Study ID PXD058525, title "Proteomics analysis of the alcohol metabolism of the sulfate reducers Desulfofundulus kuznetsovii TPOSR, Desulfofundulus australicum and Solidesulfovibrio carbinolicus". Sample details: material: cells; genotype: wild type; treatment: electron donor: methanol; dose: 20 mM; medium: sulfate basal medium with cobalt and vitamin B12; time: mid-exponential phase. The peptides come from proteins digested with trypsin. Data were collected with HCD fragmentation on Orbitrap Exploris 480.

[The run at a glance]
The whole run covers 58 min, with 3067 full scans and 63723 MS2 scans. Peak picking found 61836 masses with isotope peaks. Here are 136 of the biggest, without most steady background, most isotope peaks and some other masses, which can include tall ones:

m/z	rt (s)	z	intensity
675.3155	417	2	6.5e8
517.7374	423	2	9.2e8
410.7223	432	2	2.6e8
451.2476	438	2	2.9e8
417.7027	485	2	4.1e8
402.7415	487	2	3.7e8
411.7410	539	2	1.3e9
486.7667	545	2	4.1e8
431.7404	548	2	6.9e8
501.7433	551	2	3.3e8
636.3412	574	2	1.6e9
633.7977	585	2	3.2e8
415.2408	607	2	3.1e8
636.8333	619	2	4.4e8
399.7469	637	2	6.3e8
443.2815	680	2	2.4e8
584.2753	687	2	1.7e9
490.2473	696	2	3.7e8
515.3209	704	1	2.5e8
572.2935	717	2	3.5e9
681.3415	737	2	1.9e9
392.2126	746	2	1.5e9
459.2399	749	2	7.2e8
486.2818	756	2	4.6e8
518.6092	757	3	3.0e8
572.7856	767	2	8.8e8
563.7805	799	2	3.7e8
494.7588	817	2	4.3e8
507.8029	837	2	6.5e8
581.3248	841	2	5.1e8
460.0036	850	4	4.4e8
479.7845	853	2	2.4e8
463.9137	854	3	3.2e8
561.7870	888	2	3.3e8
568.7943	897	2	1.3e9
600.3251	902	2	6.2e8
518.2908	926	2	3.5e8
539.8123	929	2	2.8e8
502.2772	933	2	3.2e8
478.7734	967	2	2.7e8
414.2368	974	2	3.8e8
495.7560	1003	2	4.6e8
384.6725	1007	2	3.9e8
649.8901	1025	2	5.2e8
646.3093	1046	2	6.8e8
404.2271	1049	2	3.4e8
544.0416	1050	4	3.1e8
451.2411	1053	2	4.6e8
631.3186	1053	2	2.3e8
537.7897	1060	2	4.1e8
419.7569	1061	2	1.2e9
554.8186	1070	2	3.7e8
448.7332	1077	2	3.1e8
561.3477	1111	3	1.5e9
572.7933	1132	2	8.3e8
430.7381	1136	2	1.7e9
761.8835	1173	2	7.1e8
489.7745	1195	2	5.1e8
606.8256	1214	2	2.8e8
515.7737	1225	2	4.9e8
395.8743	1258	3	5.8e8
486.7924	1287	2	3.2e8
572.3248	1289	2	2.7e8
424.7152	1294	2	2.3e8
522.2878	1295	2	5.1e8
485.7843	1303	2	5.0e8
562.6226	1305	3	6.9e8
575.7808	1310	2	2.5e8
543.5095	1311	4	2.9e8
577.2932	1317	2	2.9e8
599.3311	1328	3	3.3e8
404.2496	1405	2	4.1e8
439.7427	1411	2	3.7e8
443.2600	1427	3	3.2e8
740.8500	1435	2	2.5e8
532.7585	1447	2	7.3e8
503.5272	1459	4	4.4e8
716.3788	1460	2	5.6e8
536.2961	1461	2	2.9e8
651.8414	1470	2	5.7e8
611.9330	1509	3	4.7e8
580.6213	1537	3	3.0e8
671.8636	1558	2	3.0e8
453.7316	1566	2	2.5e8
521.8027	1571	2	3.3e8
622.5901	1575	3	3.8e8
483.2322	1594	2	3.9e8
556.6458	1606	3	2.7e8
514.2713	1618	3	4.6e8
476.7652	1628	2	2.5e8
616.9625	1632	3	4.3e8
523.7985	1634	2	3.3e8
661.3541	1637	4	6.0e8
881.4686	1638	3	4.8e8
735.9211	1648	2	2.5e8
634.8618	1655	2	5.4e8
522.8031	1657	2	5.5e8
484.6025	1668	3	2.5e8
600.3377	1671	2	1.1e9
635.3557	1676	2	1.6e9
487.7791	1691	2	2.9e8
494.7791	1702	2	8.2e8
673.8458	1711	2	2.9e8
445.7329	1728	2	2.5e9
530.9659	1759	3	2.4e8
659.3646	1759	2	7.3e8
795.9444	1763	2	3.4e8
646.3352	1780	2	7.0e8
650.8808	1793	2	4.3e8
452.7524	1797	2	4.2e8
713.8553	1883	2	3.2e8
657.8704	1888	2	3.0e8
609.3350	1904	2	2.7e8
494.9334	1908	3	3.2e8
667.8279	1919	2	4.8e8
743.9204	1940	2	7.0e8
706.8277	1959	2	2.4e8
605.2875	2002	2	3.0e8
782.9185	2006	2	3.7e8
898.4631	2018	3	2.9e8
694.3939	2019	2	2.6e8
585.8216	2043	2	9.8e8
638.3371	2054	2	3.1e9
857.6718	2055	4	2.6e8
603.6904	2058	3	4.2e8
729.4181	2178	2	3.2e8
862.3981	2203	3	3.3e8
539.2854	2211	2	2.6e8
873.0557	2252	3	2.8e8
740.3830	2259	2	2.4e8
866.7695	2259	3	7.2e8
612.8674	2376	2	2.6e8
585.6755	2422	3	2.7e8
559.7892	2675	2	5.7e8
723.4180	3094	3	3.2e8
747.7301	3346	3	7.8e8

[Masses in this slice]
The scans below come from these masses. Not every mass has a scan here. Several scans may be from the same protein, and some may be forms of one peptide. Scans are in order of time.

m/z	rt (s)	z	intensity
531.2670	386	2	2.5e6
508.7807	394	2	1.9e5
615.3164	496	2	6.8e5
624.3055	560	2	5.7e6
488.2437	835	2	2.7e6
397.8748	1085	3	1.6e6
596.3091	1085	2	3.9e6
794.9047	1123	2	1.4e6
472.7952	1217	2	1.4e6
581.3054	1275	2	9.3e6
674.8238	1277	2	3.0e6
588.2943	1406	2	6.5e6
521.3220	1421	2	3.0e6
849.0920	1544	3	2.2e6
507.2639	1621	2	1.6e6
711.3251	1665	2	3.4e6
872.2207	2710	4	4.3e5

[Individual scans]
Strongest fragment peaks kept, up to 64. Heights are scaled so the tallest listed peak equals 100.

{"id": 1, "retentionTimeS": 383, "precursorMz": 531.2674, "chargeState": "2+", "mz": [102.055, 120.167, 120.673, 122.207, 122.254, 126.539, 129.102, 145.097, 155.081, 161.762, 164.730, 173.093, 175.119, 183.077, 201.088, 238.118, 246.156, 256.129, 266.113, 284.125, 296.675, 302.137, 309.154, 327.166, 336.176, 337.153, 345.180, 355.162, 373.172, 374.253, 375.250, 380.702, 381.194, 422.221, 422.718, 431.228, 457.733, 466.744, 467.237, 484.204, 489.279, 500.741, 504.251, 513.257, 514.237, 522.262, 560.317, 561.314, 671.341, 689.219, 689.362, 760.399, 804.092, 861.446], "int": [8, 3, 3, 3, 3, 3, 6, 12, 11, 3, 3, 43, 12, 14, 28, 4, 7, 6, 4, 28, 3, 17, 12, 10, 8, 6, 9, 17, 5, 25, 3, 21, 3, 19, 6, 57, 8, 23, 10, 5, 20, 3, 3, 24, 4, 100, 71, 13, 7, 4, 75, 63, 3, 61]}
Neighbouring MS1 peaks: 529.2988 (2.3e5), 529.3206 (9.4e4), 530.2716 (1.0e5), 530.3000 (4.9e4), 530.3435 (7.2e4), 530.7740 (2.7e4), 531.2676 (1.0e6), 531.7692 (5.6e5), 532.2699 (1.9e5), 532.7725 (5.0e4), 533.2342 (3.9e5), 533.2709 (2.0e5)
Fragment assignments: 175.119 is y1 +R; 246.156 is y2 +A; 374.253 is y3 +K; 489.279 is y4 +D; 560.317 is y5 +A; 689.362 is y6 +E; 345.180 is y6++; 760.399 is y7 +A; 380.702 is y7++; 861.446 is y8 +T; 431.228 is y8++; 466.744 is y9++ +A; 201.088 is b2 +EA; 302.137 is b3 +T; 373.172 is b4 +A; 671.341 is y6-H2O; 336.176 is y6-H2O++; 422.221 is y8-H2O++; 422.718 is y8-NH3++; 457.733 is y9-H2O++; 183.077 is b2-H2O; 284.125 is b3-H2O; 355.162 is b4-H2O; 484.204 is b5-H2O; 102.055 is a1; 173.093 is a2; 522.262 is precursor-H2O++
Peptide call: EATAEADKAR, firm, 99%
Source protein: Methyl-accepting chemotaxis protein (C3Y92_02565, A0A4P6HY14, Solidesulfovibrio carbinolicus)

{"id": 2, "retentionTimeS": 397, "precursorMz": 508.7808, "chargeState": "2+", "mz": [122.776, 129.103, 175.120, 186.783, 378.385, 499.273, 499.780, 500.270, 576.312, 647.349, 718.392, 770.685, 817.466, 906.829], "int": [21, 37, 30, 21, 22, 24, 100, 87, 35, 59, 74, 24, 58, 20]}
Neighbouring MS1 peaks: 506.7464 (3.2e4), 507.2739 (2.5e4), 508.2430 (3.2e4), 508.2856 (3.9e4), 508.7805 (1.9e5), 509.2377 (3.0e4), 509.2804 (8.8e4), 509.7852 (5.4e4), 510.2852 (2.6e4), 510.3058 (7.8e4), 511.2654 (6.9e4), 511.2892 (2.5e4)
Fragment assignments: 175.120 is y1 +R; 576.312 is y5; 647.349 is y6 +A; 718.392 is y7 +A; 817.466 is y8 +V; 499.780 is precursor-H2O++; 500.270 is precursor-NH3++
Peptide call: QAVAASDKAR, firm, 98%
Source protein: Methyl-accepting chemotaxis protein (C3Y92_02565, A0A4P6HY14, Solidesulfovibrio carbinolicus)

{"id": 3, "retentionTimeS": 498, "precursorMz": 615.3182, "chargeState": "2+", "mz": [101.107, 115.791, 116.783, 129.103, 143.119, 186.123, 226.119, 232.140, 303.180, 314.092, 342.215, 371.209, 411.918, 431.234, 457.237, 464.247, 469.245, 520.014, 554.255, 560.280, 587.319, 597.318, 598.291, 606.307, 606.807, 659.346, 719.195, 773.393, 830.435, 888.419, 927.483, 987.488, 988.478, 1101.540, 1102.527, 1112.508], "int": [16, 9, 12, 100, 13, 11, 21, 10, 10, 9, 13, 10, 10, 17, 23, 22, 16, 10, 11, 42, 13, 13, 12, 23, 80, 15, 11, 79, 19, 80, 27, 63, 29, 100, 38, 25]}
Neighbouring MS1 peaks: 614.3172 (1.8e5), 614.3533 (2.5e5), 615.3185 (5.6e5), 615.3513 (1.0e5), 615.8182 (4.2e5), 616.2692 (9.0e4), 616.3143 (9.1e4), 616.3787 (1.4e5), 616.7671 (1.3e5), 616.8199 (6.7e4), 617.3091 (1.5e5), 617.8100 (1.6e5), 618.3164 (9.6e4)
Fragment assignments: 232.140 is y2 +GR; 303.180 is y3 +A; 431.234 is y4 +Q; 560.280 is y5 +E; 659.346 is y6 +V; 773.393 is y7 +N; 888.419 is y8 +D; 987.488 is y9 +V; 1101.540 is y10 +N; 342.215 is b3 +KNV; 457.237 is b4 +D; 226.119 is b2-NH3; 554.255 is b5-NH3; 101.107 is a1; 606.307 is precursor-H2O++; 606.807 is precursor-NH3++
Peptide call: KNVDNVEQAGR, firm, 99%
Source protein: Methyl-accepting chemotaxis protein (C3Y92_02565, A0A4P6HY14, Solidesulfovibrio carbinolicus)

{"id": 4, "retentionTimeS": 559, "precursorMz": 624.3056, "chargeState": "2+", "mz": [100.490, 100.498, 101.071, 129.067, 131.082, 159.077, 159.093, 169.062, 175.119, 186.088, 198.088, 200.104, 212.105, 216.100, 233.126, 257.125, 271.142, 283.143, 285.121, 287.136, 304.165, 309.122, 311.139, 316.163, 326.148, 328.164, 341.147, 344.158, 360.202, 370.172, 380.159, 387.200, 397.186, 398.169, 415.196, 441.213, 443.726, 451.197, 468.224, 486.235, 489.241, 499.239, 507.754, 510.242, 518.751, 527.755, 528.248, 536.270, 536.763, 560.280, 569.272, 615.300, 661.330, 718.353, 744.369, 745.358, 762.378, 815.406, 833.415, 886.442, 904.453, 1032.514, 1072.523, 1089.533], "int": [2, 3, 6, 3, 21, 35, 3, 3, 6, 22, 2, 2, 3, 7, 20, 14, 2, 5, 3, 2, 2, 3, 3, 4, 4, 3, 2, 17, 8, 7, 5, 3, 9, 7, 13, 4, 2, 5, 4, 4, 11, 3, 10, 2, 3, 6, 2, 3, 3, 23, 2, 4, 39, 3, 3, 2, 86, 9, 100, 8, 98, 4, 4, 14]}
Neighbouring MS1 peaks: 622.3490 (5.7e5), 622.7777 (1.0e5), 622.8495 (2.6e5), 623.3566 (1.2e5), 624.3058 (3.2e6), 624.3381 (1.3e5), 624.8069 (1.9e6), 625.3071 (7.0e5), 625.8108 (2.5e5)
Fragment assignments: 175.119 is y1 +R; 360.202 is y3 +NA; 489.241 is y4 +E; 560.280 is y5 +A; 661.330 is y6 +T; 762.378 is y7 +T; 833.415 is y8 +A; 904.453 is y9 +A; 1032.514 is y10 +Q; 1089.533 is y11 +G; 159.077 is b2 +SA; 216.100 is b3 +G; 344.158 is b4 +Q; 415.196 is b5 +A; 486.235 is b6 +A; 744.369 is y7-H2O; 745.358 is y7-NH3; 815.406 is y8-H2O; 886.442 is y9-H2O; 443.726 is y9-H2O++; 507.754 is y10-H2O++; 536.270 is y11-H2O++; 536.763 is y11-NH3++; 198.088 is b3-H2O; 326.148 is b4-H2O; 397.186 is b5-H2O; 398.169 is b5-NH3; 468.224 is b6-H2O; 569.272 is b7-H2O; 131.082 is a2; 316.163 is a4; 387.200 is a5; 615.300 is precursor-H2O++; 129.067 is AG internal; 186.088 is GQ internal; 200.104 is QA internal; 257.125 is AGQ internal; 271.142 is QAA internal; 328.164 is AGQA internal; 101.071 is imm(Q)
Peptide call: SAGQAATTAENAR, firm, 99%
Source protein: Methyl-accepting chemotaxis protein (C3Y92_02565, A0A4P6HY14, Solidesulfovibrio carbinolicus)

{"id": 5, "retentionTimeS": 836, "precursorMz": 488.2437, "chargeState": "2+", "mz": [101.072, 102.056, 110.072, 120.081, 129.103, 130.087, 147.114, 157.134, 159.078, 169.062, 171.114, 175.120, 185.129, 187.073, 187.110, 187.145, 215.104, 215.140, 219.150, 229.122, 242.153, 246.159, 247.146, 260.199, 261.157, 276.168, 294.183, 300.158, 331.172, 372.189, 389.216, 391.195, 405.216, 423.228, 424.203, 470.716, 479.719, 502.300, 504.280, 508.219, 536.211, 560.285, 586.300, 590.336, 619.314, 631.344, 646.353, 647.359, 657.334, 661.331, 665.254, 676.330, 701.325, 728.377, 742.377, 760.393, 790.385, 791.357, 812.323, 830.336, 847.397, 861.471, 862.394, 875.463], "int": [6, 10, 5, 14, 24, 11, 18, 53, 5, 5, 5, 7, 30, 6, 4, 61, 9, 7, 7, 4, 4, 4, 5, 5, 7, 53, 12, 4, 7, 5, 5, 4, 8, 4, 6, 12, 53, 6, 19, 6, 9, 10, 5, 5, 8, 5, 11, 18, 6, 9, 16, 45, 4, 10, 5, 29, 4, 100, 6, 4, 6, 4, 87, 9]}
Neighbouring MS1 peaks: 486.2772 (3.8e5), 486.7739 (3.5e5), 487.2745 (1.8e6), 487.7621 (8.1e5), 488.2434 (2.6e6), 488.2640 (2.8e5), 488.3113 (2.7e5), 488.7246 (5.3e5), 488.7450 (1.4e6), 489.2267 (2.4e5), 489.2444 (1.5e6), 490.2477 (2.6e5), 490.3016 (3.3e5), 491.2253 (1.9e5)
Fragment assignments: 175.120 is y1 +R; 276.168 is y2 +T; 391.195 is y3 +D; 504.280 is y4 +L; 619.314 is y5 +D; 676.330 is y6 +G; 791.357 is y7 +D; 862.394 is y8 +A; 185.129 is b2 +IA; 300.158 is b3 +D; 157.134 is a2; 159.078 is AD-CO internal; 187.073 is AD internal; 229.122 is DL internal
Peptide call: IADGDLDTR, firm, 99%
Source protein: Methyl-accepting chemotaxis protein (C3Y92_02565, A0A4P6HY14, Solidesulfovibrio carbinolicus)
Probably mixed in: TIEELQNK/2 at m/z 487.76, with 147.114 is y1; 215.140 is b2; 261.157 is y2; 389.216 is y3; 502.300 is y4; 631.344 is y5; 760.393 is y6

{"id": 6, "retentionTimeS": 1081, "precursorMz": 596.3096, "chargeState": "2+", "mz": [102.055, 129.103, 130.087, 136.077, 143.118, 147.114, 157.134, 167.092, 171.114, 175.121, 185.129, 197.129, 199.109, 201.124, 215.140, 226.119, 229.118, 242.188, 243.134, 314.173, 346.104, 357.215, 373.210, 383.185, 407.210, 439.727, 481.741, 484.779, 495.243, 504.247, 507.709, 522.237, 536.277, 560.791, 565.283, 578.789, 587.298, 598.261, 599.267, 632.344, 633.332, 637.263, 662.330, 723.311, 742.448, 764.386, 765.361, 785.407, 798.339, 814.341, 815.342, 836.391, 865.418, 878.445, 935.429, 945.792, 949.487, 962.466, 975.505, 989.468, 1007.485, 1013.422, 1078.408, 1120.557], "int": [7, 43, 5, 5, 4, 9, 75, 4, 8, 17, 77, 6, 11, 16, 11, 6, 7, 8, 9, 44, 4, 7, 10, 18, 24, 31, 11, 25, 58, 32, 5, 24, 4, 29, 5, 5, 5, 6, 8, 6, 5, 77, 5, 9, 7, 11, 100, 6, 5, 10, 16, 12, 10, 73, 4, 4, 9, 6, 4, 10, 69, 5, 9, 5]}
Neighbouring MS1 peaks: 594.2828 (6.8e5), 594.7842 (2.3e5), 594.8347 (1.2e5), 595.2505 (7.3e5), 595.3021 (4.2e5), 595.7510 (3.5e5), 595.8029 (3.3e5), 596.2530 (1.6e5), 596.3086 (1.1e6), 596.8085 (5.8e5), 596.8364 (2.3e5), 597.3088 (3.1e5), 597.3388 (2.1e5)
Fragment assignments: 175.121 is y1 +R; 407.210 is y3 +MT; 522.237 is y4 +D; 637.263 is y5 +D; 765.361 is y6 +K; 383.185 is y6++; 878.445 is y7 +L; 439.727 is y7++; 1007.485 is y8 +E; 504.247 is y8++; 560.791 is y9++ +L; 185.129 is b2 +AL; 314.173 is b3 +E; 785.407 is b7; 495.243 is y8-H2O++; 157.134 is a2; 587.298 is precursor-H2O++; 215.140 is LE-CO internal; 242.188 is LK internal; 243.134 is LE internal; 357.215 is LKD internal; 102.055 is imm(E)
Peptide call: ALELKDDMTR, firm, 99%
Source protein: Methyl-accepting chemotaxis protein (C3Y92_02565, A0A4P6HY14, Solidesulfovibrio carbinolicus)

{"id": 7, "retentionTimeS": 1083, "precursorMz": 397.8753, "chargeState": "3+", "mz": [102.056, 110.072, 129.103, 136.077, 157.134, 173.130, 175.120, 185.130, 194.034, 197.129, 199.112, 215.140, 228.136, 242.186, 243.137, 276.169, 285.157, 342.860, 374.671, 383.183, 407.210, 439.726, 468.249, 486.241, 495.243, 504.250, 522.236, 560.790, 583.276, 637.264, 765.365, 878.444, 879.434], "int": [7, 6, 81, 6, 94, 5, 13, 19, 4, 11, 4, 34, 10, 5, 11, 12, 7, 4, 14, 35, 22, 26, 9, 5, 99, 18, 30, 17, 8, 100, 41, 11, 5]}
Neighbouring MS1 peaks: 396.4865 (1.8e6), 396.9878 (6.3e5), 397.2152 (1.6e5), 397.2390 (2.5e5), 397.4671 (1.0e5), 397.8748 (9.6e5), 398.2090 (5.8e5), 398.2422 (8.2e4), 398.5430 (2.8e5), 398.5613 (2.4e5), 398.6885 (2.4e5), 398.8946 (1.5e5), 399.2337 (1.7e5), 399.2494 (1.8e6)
The same neutral mass as scan 6, in a different charge state and at about the same time. Recurring here: that scan's y4, y5, y6, y6++, y7, y7++, y8++ and y9++.
Fragment assignments: 175.120 is y1 +R; 276.169 is y2 +T; 407.210 is y3 +M; 522.236 is y4 +D; 637.264 is y5 +D; 765.365 is y6 +K; 383.183 is y6++; 878.444 is y7 +L; 439.726 is y7++; 504.250 is y8++ +E; 560.790 is y9++ +L; 185.130 is b2 +AL; 374.671 is y6-NH3++; 495.243 is y8-H2O++; 157.134 is a2; 215.140 is LE-CO internal; 242.186 is LK internal; 243.137 is LE internal; 102.056 is imm(E)
Peptide call: ALELKDDMTR, firm, 99%
Source protein: Methyl-accepting chemotaxis protein (C3Y92_02565, A0A4P6HY14, Solidesulfovibrio carbinolicus)

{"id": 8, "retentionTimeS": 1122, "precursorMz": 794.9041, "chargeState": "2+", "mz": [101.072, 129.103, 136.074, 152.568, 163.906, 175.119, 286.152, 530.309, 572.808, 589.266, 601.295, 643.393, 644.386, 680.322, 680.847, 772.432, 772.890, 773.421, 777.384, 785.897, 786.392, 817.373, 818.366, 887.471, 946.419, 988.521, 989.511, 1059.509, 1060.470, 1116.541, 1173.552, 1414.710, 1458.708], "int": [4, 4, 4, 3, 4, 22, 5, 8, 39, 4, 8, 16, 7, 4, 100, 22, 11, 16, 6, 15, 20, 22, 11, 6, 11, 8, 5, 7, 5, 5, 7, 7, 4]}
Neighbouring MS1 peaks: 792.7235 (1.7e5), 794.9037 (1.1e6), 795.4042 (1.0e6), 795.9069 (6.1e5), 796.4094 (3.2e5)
Fragment assignments: 175.119 is y1 +R; 530.309 is y5; 643.393 is y6 +I; 772.432 is y7 +E; 887.471 is y8 +D; 988.521 is y9 +T; 572.808 is y10++ +R; 680.847 is y12++ +TD; 601.295 is b5; 817.373 is b7 +TD; 946.419 is b8 +E; 1059.509 is b9 +I; 1116.541 is b10 +G; 1173.552 is b11 +G; 1414.710 is b13 +LQ; 286.152 is y2-NH3; 1458.708 is y13-NH3; 785.897 is precursor-H2O++; 786.392 is precursor-NH3++; 101.072 is imm(Q)
Peptide call: LDTDRTDEIGGLQR, firm, 99%
Source protein: Methyl-accepting chemotaxis protein (C3Y92_02565, A0A4P6HY14, Solidesulfovibrio carbinolicus)

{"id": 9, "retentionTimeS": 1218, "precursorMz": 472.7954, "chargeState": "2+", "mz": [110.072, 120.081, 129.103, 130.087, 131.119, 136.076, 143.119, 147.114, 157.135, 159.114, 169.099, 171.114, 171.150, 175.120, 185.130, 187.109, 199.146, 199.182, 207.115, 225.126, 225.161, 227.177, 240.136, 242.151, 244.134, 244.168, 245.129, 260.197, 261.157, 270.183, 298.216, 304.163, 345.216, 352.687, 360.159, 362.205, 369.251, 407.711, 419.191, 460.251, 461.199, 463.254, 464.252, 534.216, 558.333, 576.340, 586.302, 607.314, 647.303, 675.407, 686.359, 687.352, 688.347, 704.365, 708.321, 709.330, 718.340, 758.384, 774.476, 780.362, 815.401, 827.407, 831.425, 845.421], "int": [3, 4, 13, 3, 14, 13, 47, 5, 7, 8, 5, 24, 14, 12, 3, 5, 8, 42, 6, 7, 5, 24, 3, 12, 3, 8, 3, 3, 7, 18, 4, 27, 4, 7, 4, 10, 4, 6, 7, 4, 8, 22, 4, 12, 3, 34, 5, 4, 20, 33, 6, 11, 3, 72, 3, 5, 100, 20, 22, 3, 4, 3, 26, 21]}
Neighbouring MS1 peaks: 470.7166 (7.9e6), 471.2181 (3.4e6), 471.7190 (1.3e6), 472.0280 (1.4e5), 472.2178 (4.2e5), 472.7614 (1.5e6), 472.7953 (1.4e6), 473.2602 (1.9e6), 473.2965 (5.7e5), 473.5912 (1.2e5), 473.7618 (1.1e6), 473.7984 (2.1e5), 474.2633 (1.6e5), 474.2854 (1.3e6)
Fragment assignments: 147.114 is y1 +K; 261.157 is y2 +N; 362.205 is y3 +T; 463.254 is y4 +T; 576.340 is y5 +L; 675.407 is y6 +V; 774.476 is y7 +V; 171.114 is b2 +GI; 270.183 is b3 +V; 369.251 is b4 +V; 129.103 is y1-H2O; 130.087 is y1-NH3; 558.333 is y5-H2O; 143.119 is a2
Peptide call: GIVVLTTNK, firm, 99%
Source protein: Methyl-accepting chemotaxis protein (C3Y92_02565, A0A4P6HY14, Solidesulfovibrio carbinolicus)

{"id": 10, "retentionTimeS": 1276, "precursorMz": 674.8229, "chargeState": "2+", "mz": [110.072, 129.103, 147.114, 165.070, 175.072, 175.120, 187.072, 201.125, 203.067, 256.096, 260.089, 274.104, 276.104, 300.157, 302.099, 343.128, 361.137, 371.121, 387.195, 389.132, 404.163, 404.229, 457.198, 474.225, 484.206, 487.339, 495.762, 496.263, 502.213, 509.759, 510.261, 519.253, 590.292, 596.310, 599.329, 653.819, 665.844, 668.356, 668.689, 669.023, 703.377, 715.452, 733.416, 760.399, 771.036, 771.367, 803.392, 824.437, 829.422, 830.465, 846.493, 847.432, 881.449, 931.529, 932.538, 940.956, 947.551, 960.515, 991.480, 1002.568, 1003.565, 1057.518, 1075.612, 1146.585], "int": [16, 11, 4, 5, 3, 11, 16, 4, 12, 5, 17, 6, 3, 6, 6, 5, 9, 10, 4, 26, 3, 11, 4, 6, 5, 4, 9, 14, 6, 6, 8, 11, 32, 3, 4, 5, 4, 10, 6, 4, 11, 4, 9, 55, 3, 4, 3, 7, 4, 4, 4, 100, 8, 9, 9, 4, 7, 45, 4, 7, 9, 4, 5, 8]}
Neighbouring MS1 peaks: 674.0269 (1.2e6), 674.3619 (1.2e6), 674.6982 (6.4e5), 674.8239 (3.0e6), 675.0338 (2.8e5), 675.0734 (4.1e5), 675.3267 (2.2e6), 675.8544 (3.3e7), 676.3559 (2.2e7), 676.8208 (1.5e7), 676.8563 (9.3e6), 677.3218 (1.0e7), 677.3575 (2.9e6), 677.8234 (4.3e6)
Fragment assignments: 175.120 is y1 +R; 404.229 is y3 +QT; 519.253 is y4 +D; 590.292 is y5 +A; 703.377 is y6 +L; 760.399 is y7 +G; 847.432 is y8 +S; 960.515 is y9 +L; 1146.585 is y11 +GE; 203.067 is b2 +SD; 260.089 is b3 +G; 389.132 is b4 +E; 502.213 is b5 +L; 829.422 is y8-H2O; 371.121 is b4-H2O; 484.206 is b5-H2O; 175.072 is a2; 361.137 is a4; 474.225 is a5; 187.072 is GE internal; 201.125 is LS internal; 300.157 is GEL internal; 302.099 is DGE internal
Peptide call: SDGELSGLADQTR, firm, 99%
Source protein: Methyl-accepting chemotaxis protein (C3Y92_02565, A0A4P6HY14, Solidesulfovibrio carbinolicus)
Probably mixed in: IDRNPLDGHATDLDAIKR/3 at m/z 674.03, with 487.339 is y4; 715.452 is y6; 881.449 is b8; 931.529 is y8; 1002.568 is y9

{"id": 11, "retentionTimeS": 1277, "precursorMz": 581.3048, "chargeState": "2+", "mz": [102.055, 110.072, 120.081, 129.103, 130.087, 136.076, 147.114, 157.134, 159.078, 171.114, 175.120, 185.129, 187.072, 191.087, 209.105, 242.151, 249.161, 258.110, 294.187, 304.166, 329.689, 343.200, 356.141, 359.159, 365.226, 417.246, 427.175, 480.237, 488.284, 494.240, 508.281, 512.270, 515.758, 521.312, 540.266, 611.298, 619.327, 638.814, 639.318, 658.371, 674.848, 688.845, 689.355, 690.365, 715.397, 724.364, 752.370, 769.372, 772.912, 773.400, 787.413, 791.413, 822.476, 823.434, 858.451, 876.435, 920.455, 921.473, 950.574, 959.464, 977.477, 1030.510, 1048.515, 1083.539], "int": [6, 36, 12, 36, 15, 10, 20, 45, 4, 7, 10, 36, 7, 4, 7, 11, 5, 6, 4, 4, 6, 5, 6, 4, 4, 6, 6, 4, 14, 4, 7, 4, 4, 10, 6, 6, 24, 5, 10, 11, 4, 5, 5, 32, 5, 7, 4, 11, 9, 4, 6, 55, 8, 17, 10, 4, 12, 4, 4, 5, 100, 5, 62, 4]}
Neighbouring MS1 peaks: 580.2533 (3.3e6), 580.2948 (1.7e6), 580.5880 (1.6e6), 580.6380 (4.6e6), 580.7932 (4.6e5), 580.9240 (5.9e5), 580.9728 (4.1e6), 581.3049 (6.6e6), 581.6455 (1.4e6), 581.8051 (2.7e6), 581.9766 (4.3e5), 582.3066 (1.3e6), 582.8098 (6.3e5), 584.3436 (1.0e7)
Fragment assignments: 175.120 is y1 +R; 304.166 is y2 +E; 417.246 is y3 +L; 488.284 is y4 +A; 619.327 is y5 +M; 690.365 is y6 +A; 791.413 is y7 +T; 920.455 is y8 +E; 977.477 is y9 +G; 1048.515 is y10 +A; 185.129 is b2 +IA; 242.151 is b3 +G; 858.451 is b9; 773.400 is y7-H2O; 959.464 is y9-H2O; 480.237 is y9-H2O++; 1030.510 is y10-H2O; 515.758 is y10-H2O++; 157.134 is a2; 159.078 is GE-CO internal; 187.072 is GE internal; 258.110 is AGE internal; 359.159 is AGET internal; 102.055 is imm(E)
Peptide call: IAGETAMALER, firm, 99%
Source protein: Methyl-accepting chemotaxis protein (C3Y92_02565, A0A4P6HY14, Solidesulfovibrio carbinolicus)

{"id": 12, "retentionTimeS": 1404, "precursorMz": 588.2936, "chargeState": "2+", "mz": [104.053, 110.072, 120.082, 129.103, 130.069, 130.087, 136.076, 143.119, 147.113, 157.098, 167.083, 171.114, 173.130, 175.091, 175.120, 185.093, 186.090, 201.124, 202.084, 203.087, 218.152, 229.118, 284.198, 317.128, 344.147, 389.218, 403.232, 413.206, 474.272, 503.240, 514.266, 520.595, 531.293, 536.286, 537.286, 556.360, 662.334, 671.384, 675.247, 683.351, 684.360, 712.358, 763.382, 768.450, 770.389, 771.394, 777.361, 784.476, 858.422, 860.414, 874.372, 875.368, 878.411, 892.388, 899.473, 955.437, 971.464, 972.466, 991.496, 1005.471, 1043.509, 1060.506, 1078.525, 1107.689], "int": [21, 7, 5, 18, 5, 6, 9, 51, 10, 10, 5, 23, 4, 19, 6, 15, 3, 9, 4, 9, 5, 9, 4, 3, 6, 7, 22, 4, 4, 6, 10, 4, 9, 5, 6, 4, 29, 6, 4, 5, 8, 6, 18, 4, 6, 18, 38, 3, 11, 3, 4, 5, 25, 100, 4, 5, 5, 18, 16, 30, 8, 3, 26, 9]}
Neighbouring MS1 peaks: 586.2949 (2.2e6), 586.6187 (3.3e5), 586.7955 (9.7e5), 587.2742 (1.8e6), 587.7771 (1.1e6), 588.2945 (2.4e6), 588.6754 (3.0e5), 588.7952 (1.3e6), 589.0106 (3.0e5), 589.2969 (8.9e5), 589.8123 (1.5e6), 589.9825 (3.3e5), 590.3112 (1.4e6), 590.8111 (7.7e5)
Fragment assignments: 147.113 is y1 +K; 218.152 is y2 +A; 403.232 is y5 +GGA; 531.293 is y6 +Q; 662.334 is y7 +M; 777.361 is y8 +D; 892.388 is y9 +D; 1005.471 is y10 +I; 503.240 is y10++; 171.114 is b2 +GL; 284.198 is b3 +I; 129.103 is y1-H2O; 130.087 is y1-NH3; 201.124 is y2-NH3; 514.266 is y6-NH3; 874.372 is y9-H2O; 875.368 is y9-NH3; 143.119 is a2; 186.090 is QG internal; 229.118 is ID internal; 344.147 is IDD internal; 104.053 is imm(M)
Peptide call: GLIDDMQGGAAK, firm, 99%
Source protein: Methyl-accepting chemotaxis protein (C3Y92_02565, A0A4P6HY14, Solidesulfovibrio carbinolicus)
Probably mixed in: MANSSFFGGGAK/2 at m/z 587.27, with 203.087 is b2; 317.128 is b3; 389.218 is y5; 536.286 is y6; 683.351 is y7; 770.389 is y8; 971.464 is y10

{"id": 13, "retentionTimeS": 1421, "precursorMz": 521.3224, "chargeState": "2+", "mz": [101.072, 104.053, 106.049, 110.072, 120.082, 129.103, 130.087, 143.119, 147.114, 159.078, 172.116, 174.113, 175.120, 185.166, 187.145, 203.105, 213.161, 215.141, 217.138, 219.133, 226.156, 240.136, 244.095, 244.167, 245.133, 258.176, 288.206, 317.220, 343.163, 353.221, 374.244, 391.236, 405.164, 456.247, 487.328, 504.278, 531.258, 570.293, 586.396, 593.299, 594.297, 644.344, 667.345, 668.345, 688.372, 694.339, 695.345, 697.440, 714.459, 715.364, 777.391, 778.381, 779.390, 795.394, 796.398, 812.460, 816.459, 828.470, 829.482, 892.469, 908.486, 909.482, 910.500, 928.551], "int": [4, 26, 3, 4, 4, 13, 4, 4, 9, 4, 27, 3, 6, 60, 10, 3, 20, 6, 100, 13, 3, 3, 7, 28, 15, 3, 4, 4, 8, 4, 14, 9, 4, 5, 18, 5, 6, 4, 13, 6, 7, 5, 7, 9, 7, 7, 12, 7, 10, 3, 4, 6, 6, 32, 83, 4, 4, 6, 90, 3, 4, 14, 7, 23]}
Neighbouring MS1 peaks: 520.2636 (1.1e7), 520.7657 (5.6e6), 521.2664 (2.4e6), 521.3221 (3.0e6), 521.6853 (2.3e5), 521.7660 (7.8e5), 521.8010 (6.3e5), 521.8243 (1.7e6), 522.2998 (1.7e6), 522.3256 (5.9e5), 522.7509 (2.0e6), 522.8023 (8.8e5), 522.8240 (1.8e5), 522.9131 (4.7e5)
Fragment assignments: 147.114 is y1 +K; 317.220 is y3 +GI; 374.244 is y4 +G; 487.328 is y5 +I; 244.167 is y5++; 586.396 is y6 +V; 714.459 is y7 +Q; 829.482 is y8 +D; 928.551 is y9 +V; 213.161 is b2 +IV; 456.247 is b4 +DQ; 129.103 is y1-H2O; 130.087 is y1-NH3; 812.460 is y8-NH3; 185.166 is a2; 343.163 is VDQ internal; 101.072 is imm(Q)
Peptide call: IVDQVIGGIK, firm, 99%
Source protein: Methyl-accepting chemotaxis protein (C3Y92_02565, A0A4P6HY14, Solidesulfovibrio carbinolicus)

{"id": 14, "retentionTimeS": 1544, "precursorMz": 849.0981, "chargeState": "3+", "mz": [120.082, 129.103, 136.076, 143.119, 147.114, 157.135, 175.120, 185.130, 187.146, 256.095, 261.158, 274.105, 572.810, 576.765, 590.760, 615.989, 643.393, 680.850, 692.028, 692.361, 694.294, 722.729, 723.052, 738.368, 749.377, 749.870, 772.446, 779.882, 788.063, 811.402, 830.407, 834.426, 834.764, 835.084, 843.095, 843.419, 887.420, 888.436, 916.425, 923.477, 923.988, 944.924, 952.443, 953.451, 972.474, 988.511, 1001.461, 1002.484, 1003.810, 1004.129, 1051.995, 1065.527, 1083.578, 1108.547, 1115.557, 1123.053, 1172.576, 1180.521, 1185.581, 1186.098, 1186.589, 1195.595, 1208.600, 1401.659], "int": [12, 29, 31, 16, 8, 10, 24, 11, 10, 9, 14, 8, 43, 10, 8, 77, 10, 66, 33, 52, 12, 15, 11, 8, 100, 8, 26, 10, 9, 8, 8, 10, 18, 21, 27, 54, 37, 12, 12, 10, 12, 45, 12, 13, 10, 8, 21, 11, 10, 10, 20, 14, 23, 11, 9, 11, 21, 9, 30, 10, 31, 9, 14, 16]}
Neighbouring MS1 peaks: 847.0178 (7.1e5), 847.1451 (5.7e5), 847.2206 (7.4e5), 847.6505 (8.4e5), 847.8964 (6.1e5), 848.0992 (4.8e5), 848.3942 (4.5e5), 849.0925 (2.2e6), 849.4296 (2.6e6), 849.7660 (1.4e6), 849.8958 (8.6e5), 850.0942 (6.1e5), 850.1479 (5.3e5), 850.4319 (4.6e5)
Against scan 8, the neutral mass is about 956.48 Da heavier. The peaks in common include that scan's y1, y6, y7, y9, y10++ and y12++.
Fragment assignments: 175.120 is y1 +R; 643.393 is y6; 772.446 is y7 +E; 988.511 is y9 +TD; 572.810 is y10++ +R; 680.850 is y12++ +TD; 738.368 is y13++ +D; 923.477 is y16++ +TRL; 749.377 is y20+++; 811.402 is y22+++ +AD; 185.130 is b2 +IA; 1185.581 is b11; 1401.659 is b13 +TD; 887.420 is b16++ +RTD; 972.474 is y17-NH3++; 157.135 is a2; 843.095 is precursor-H2O+++; 843.419 is precursor-NH3+++; 1186.589 is b11 isotope
Peptide call: IADGDLDTRLDTDRTDEIGGLQR, good, 90%
Source protein: Methyl-accepting chemotaxis protein (C3Y92_02565, A0A4P6HY14, Solidesulfovibrio carbinolicus)

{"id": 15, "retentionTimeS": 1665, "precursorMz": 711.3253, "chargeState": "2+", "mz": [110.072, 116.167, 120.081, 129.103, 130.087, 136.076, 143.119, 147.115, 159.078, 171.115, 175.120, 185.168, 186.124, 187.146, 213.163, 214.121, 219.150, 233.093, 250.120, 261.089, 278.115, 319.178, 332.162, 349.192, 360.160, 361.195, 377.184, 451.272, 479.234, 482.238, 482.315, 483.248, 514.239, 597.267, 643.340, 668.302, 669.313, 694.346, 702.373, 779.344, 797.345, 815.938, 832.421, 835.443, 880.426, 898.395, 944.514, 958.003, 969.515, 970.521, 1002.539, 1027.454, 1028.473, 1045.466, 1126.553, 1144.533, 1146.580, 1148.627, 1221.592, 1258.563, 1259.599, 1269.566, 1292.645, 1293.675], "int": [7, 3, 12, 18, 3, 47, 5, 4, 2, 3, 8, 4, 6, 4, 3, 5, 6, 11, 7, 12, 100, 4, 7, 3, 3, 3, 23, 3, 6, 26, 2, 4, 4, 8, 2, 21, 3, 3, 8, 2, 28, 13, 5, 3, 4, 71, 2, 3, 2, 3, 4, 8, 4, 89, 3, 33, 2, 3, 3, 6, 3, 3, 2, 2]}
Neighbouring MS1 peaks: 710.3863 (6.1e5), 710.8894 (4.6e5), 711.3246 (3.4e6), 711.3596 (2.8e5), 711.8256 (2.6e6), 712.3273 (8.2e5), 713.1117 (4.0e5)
Fragment assignments: 175.120 is y1 +R; 319.178 is y3 +GS; 482.238 is y4 +Y; 597.267 is y5 +D; 668.302 is y6 +A; 797.345 is y7 +E; 898.395 is y8 +T; 1045.466 is y9 +F; 1144.533 is y10 +V; 278.115 is b2 +YN; 377.184 is b3 +V; 1027.454 is y9-H2O; 261.089 is b2-NH3; 360.160 is b3-NH3; 250.120 is a2; 349.192 is a3; 186.124 is NV-CO internal; 214.121 is NV internal; 120.081 is imm(F); 136.076 is imm(Y)
Peptide call: YNVFTEADYGSR, firm, 99%
Source protein: Methyl-accepting chemotaxis protein (C3Y92_02565, A0A4P6HY14, Solidesulfovibrio carbinolicus)

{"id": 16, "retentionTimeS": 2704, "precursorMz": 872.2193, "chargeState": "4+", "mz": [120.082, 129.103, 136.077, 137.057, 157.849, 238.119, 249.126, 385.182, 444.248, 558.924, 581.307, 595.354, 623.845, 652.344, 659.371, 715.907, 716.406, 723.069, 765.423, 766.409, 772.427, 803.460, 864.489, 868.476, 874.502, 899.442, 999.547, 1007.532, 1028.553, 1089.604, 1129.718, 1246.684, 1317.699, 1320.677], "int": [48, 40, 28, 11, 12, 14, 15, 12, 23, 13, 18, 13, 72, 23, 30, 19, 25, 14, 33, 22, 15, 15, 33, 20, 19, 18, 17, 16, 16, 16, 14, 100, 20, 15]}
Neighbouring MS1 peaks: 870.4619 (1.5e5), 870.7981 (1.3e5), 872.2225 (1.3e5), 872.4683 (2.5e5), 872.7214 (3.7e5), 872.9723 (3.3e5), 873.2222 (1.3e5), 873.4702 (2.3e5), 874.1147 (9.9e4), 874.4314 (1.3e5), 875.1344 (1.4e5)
Fragment assignments: 444.248 is y4; 581.307 is y5 +H; 652.344 is y6 +A; 765.423 is y7 +L; 864.489 is y8 +V; 1246.684 is y12; 623.845 is y12++; 1317.699 is y13 +A; 659.371 is y13++; 715.907 is y14++ +L; 874.502 is y17++ +GFI; 999.547 is y19++ +SY; 249.126 is b2 +FT; 1320.677 is b11; 129.103 is y1-H2O; 120.082 is imm(F); 136.077 is imm(Y); 716.406 is y14++ isotope
Peptide call: FTEQFLKPLDTPASYGFILAPDGLVLAHPEAK, good, 90%
Source protein: Methyl-accepting chemotaxis protein (C3Y92_02565, A0A4P6HY14, Solidesulfovibrio carbinolicus)

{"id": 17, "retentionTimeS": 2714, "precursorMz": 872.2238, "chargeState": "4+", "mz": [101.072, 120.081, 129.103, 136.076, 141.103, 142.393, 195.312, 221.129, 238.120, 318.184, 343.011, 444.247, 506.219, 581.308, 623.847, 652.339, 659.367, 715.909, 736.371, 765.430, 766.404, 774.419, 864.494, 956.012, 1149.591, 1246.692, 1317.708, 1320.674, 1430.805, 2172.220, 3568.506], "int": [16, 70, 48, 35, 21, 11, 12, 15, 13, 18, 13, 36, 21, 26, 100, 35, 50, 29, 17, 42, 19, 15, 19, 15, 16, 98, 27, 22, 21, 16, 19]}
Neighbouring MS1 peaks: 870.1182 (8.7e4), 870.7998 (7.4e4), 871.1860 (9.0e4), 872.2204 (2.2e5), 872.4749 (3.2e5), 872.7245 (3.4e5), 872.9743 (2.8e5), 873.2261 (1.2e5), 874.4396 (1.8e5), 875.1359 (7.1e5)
The same precursor as scan 16 and at about the same time. The peaks in common include scan 16's y6, y7, y8, y12, y12++, y13, y13++ and y14++.
Fragment assignments: 444.247 is y4; 581.308 is y5 +H; 652.339 is y6 +A; 765.430 is y7 +L; 864.494 is y8 +V; 1246.692 is y12; 623.847 is y12++; 1317.708 is y13 +A; 659.367 is y13++; 1430.805 is y14 +L; 715.909 is y14++; 956.012 is y18++; 506.219 is b4; 1320.674 is b11; 129.103 is y1-H2O; 736.371 is b13-NH3++; 221.129 is a2; 318.184 is GFI internal; 101.072 is imm(Q); 120.081 is imm(F); 136.076 is imm(Y)
Peptide call: FTEQFLKPLDTPASYGFILAPDGLVLAHPEAK, good, 90%
Source protein: Methyl-accepting chemotaxis protein (C3Y92_02565, A0A4P6HY14, Solidesulfovibrio carbinolicus)

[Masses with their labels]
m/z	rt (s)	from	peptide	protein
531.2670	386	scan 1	EATAEADKAR	Methyl-accepting chemotaxis protein (A0A4P6HY14)
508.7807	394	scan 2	QAVAASDKAR	Methyl-accepting chemotaxis protein (A0A4P6HY14)
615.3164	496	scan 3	KNVDNVEQAGR	Methyl-accepting chemotaxis protein (A0A4P6HY14)
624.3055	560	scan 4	SAGQAATTAENAR	Methyl-accepting chemotaxis protein (A0A4P6HY14)
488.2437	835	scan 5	IADGDLDTR	Methyl-accepting chemotaxis protein (A0A4P6HY14)
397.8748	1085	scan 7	ALELKDDMTR	Methyl-accepting chemotaxis protein (A0A4P6HY14)
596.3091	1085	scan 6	ALELKDDMTR	Methyl-accepting chemotaxis protein (A0A4P6HY14)
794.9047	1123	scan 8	LDTDRTDEIGGLQR	Methyl-accepting chemotaxis protein (A0A4P6HY14)
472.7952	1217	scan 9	GIVVLTTNK	Methyl-accepting chemotaxis protein (A0A4P6HY14)
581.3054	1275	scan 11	IAGETAMALER	Methyl-accepting chemotaxis protein (A0A4P6HY14)
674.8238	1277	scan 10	SDGELSGLADQTR	Methyl-accepting chemotaxis protein (A0A4P6HY14)
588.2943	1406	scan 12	GLIDDMQGGAAK	Methyl-accepting chemotaxis protein (A0A4P6HY14)
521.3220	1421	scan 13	IVDQVIGGIK	Methyl-accepting chemotaxis protein (A0A4P6HY14)
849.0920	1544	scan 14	IADGDLDTRLDTDRTDEIGGLQR	Methyl-accepting chemotaxis protein (A0A4P6HY14)
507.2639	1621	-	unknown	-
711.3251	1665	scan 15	YNVFTEADYGSR	Methyl-accepting chemotaxis protein (A0A4P6HY14)
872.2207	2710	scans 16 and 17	FTEQFLKPLDTPASYGFILAPDGLVLAHPEAK	Methyl-accepting chemotaxis protein (A0A4P6HY14)

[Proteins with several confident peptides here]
- Scans 1, 2, 3, 4, 5, 6, 7, 8, 9, 10, 11, 12, 13, 14, 15, 16 and 17: 15 peptides of Methyl-accepting chemotaxis protein (C3Y92_02565, A0A4P6HY14, Solidesulfovibrio carbinolicus). These scans cover residues 113-121, 183-214, 219-230, 319-341, 363-382, 452-464, 473-482, 488-497, 574-584, 641-664 and 668-679 of its 696 residues.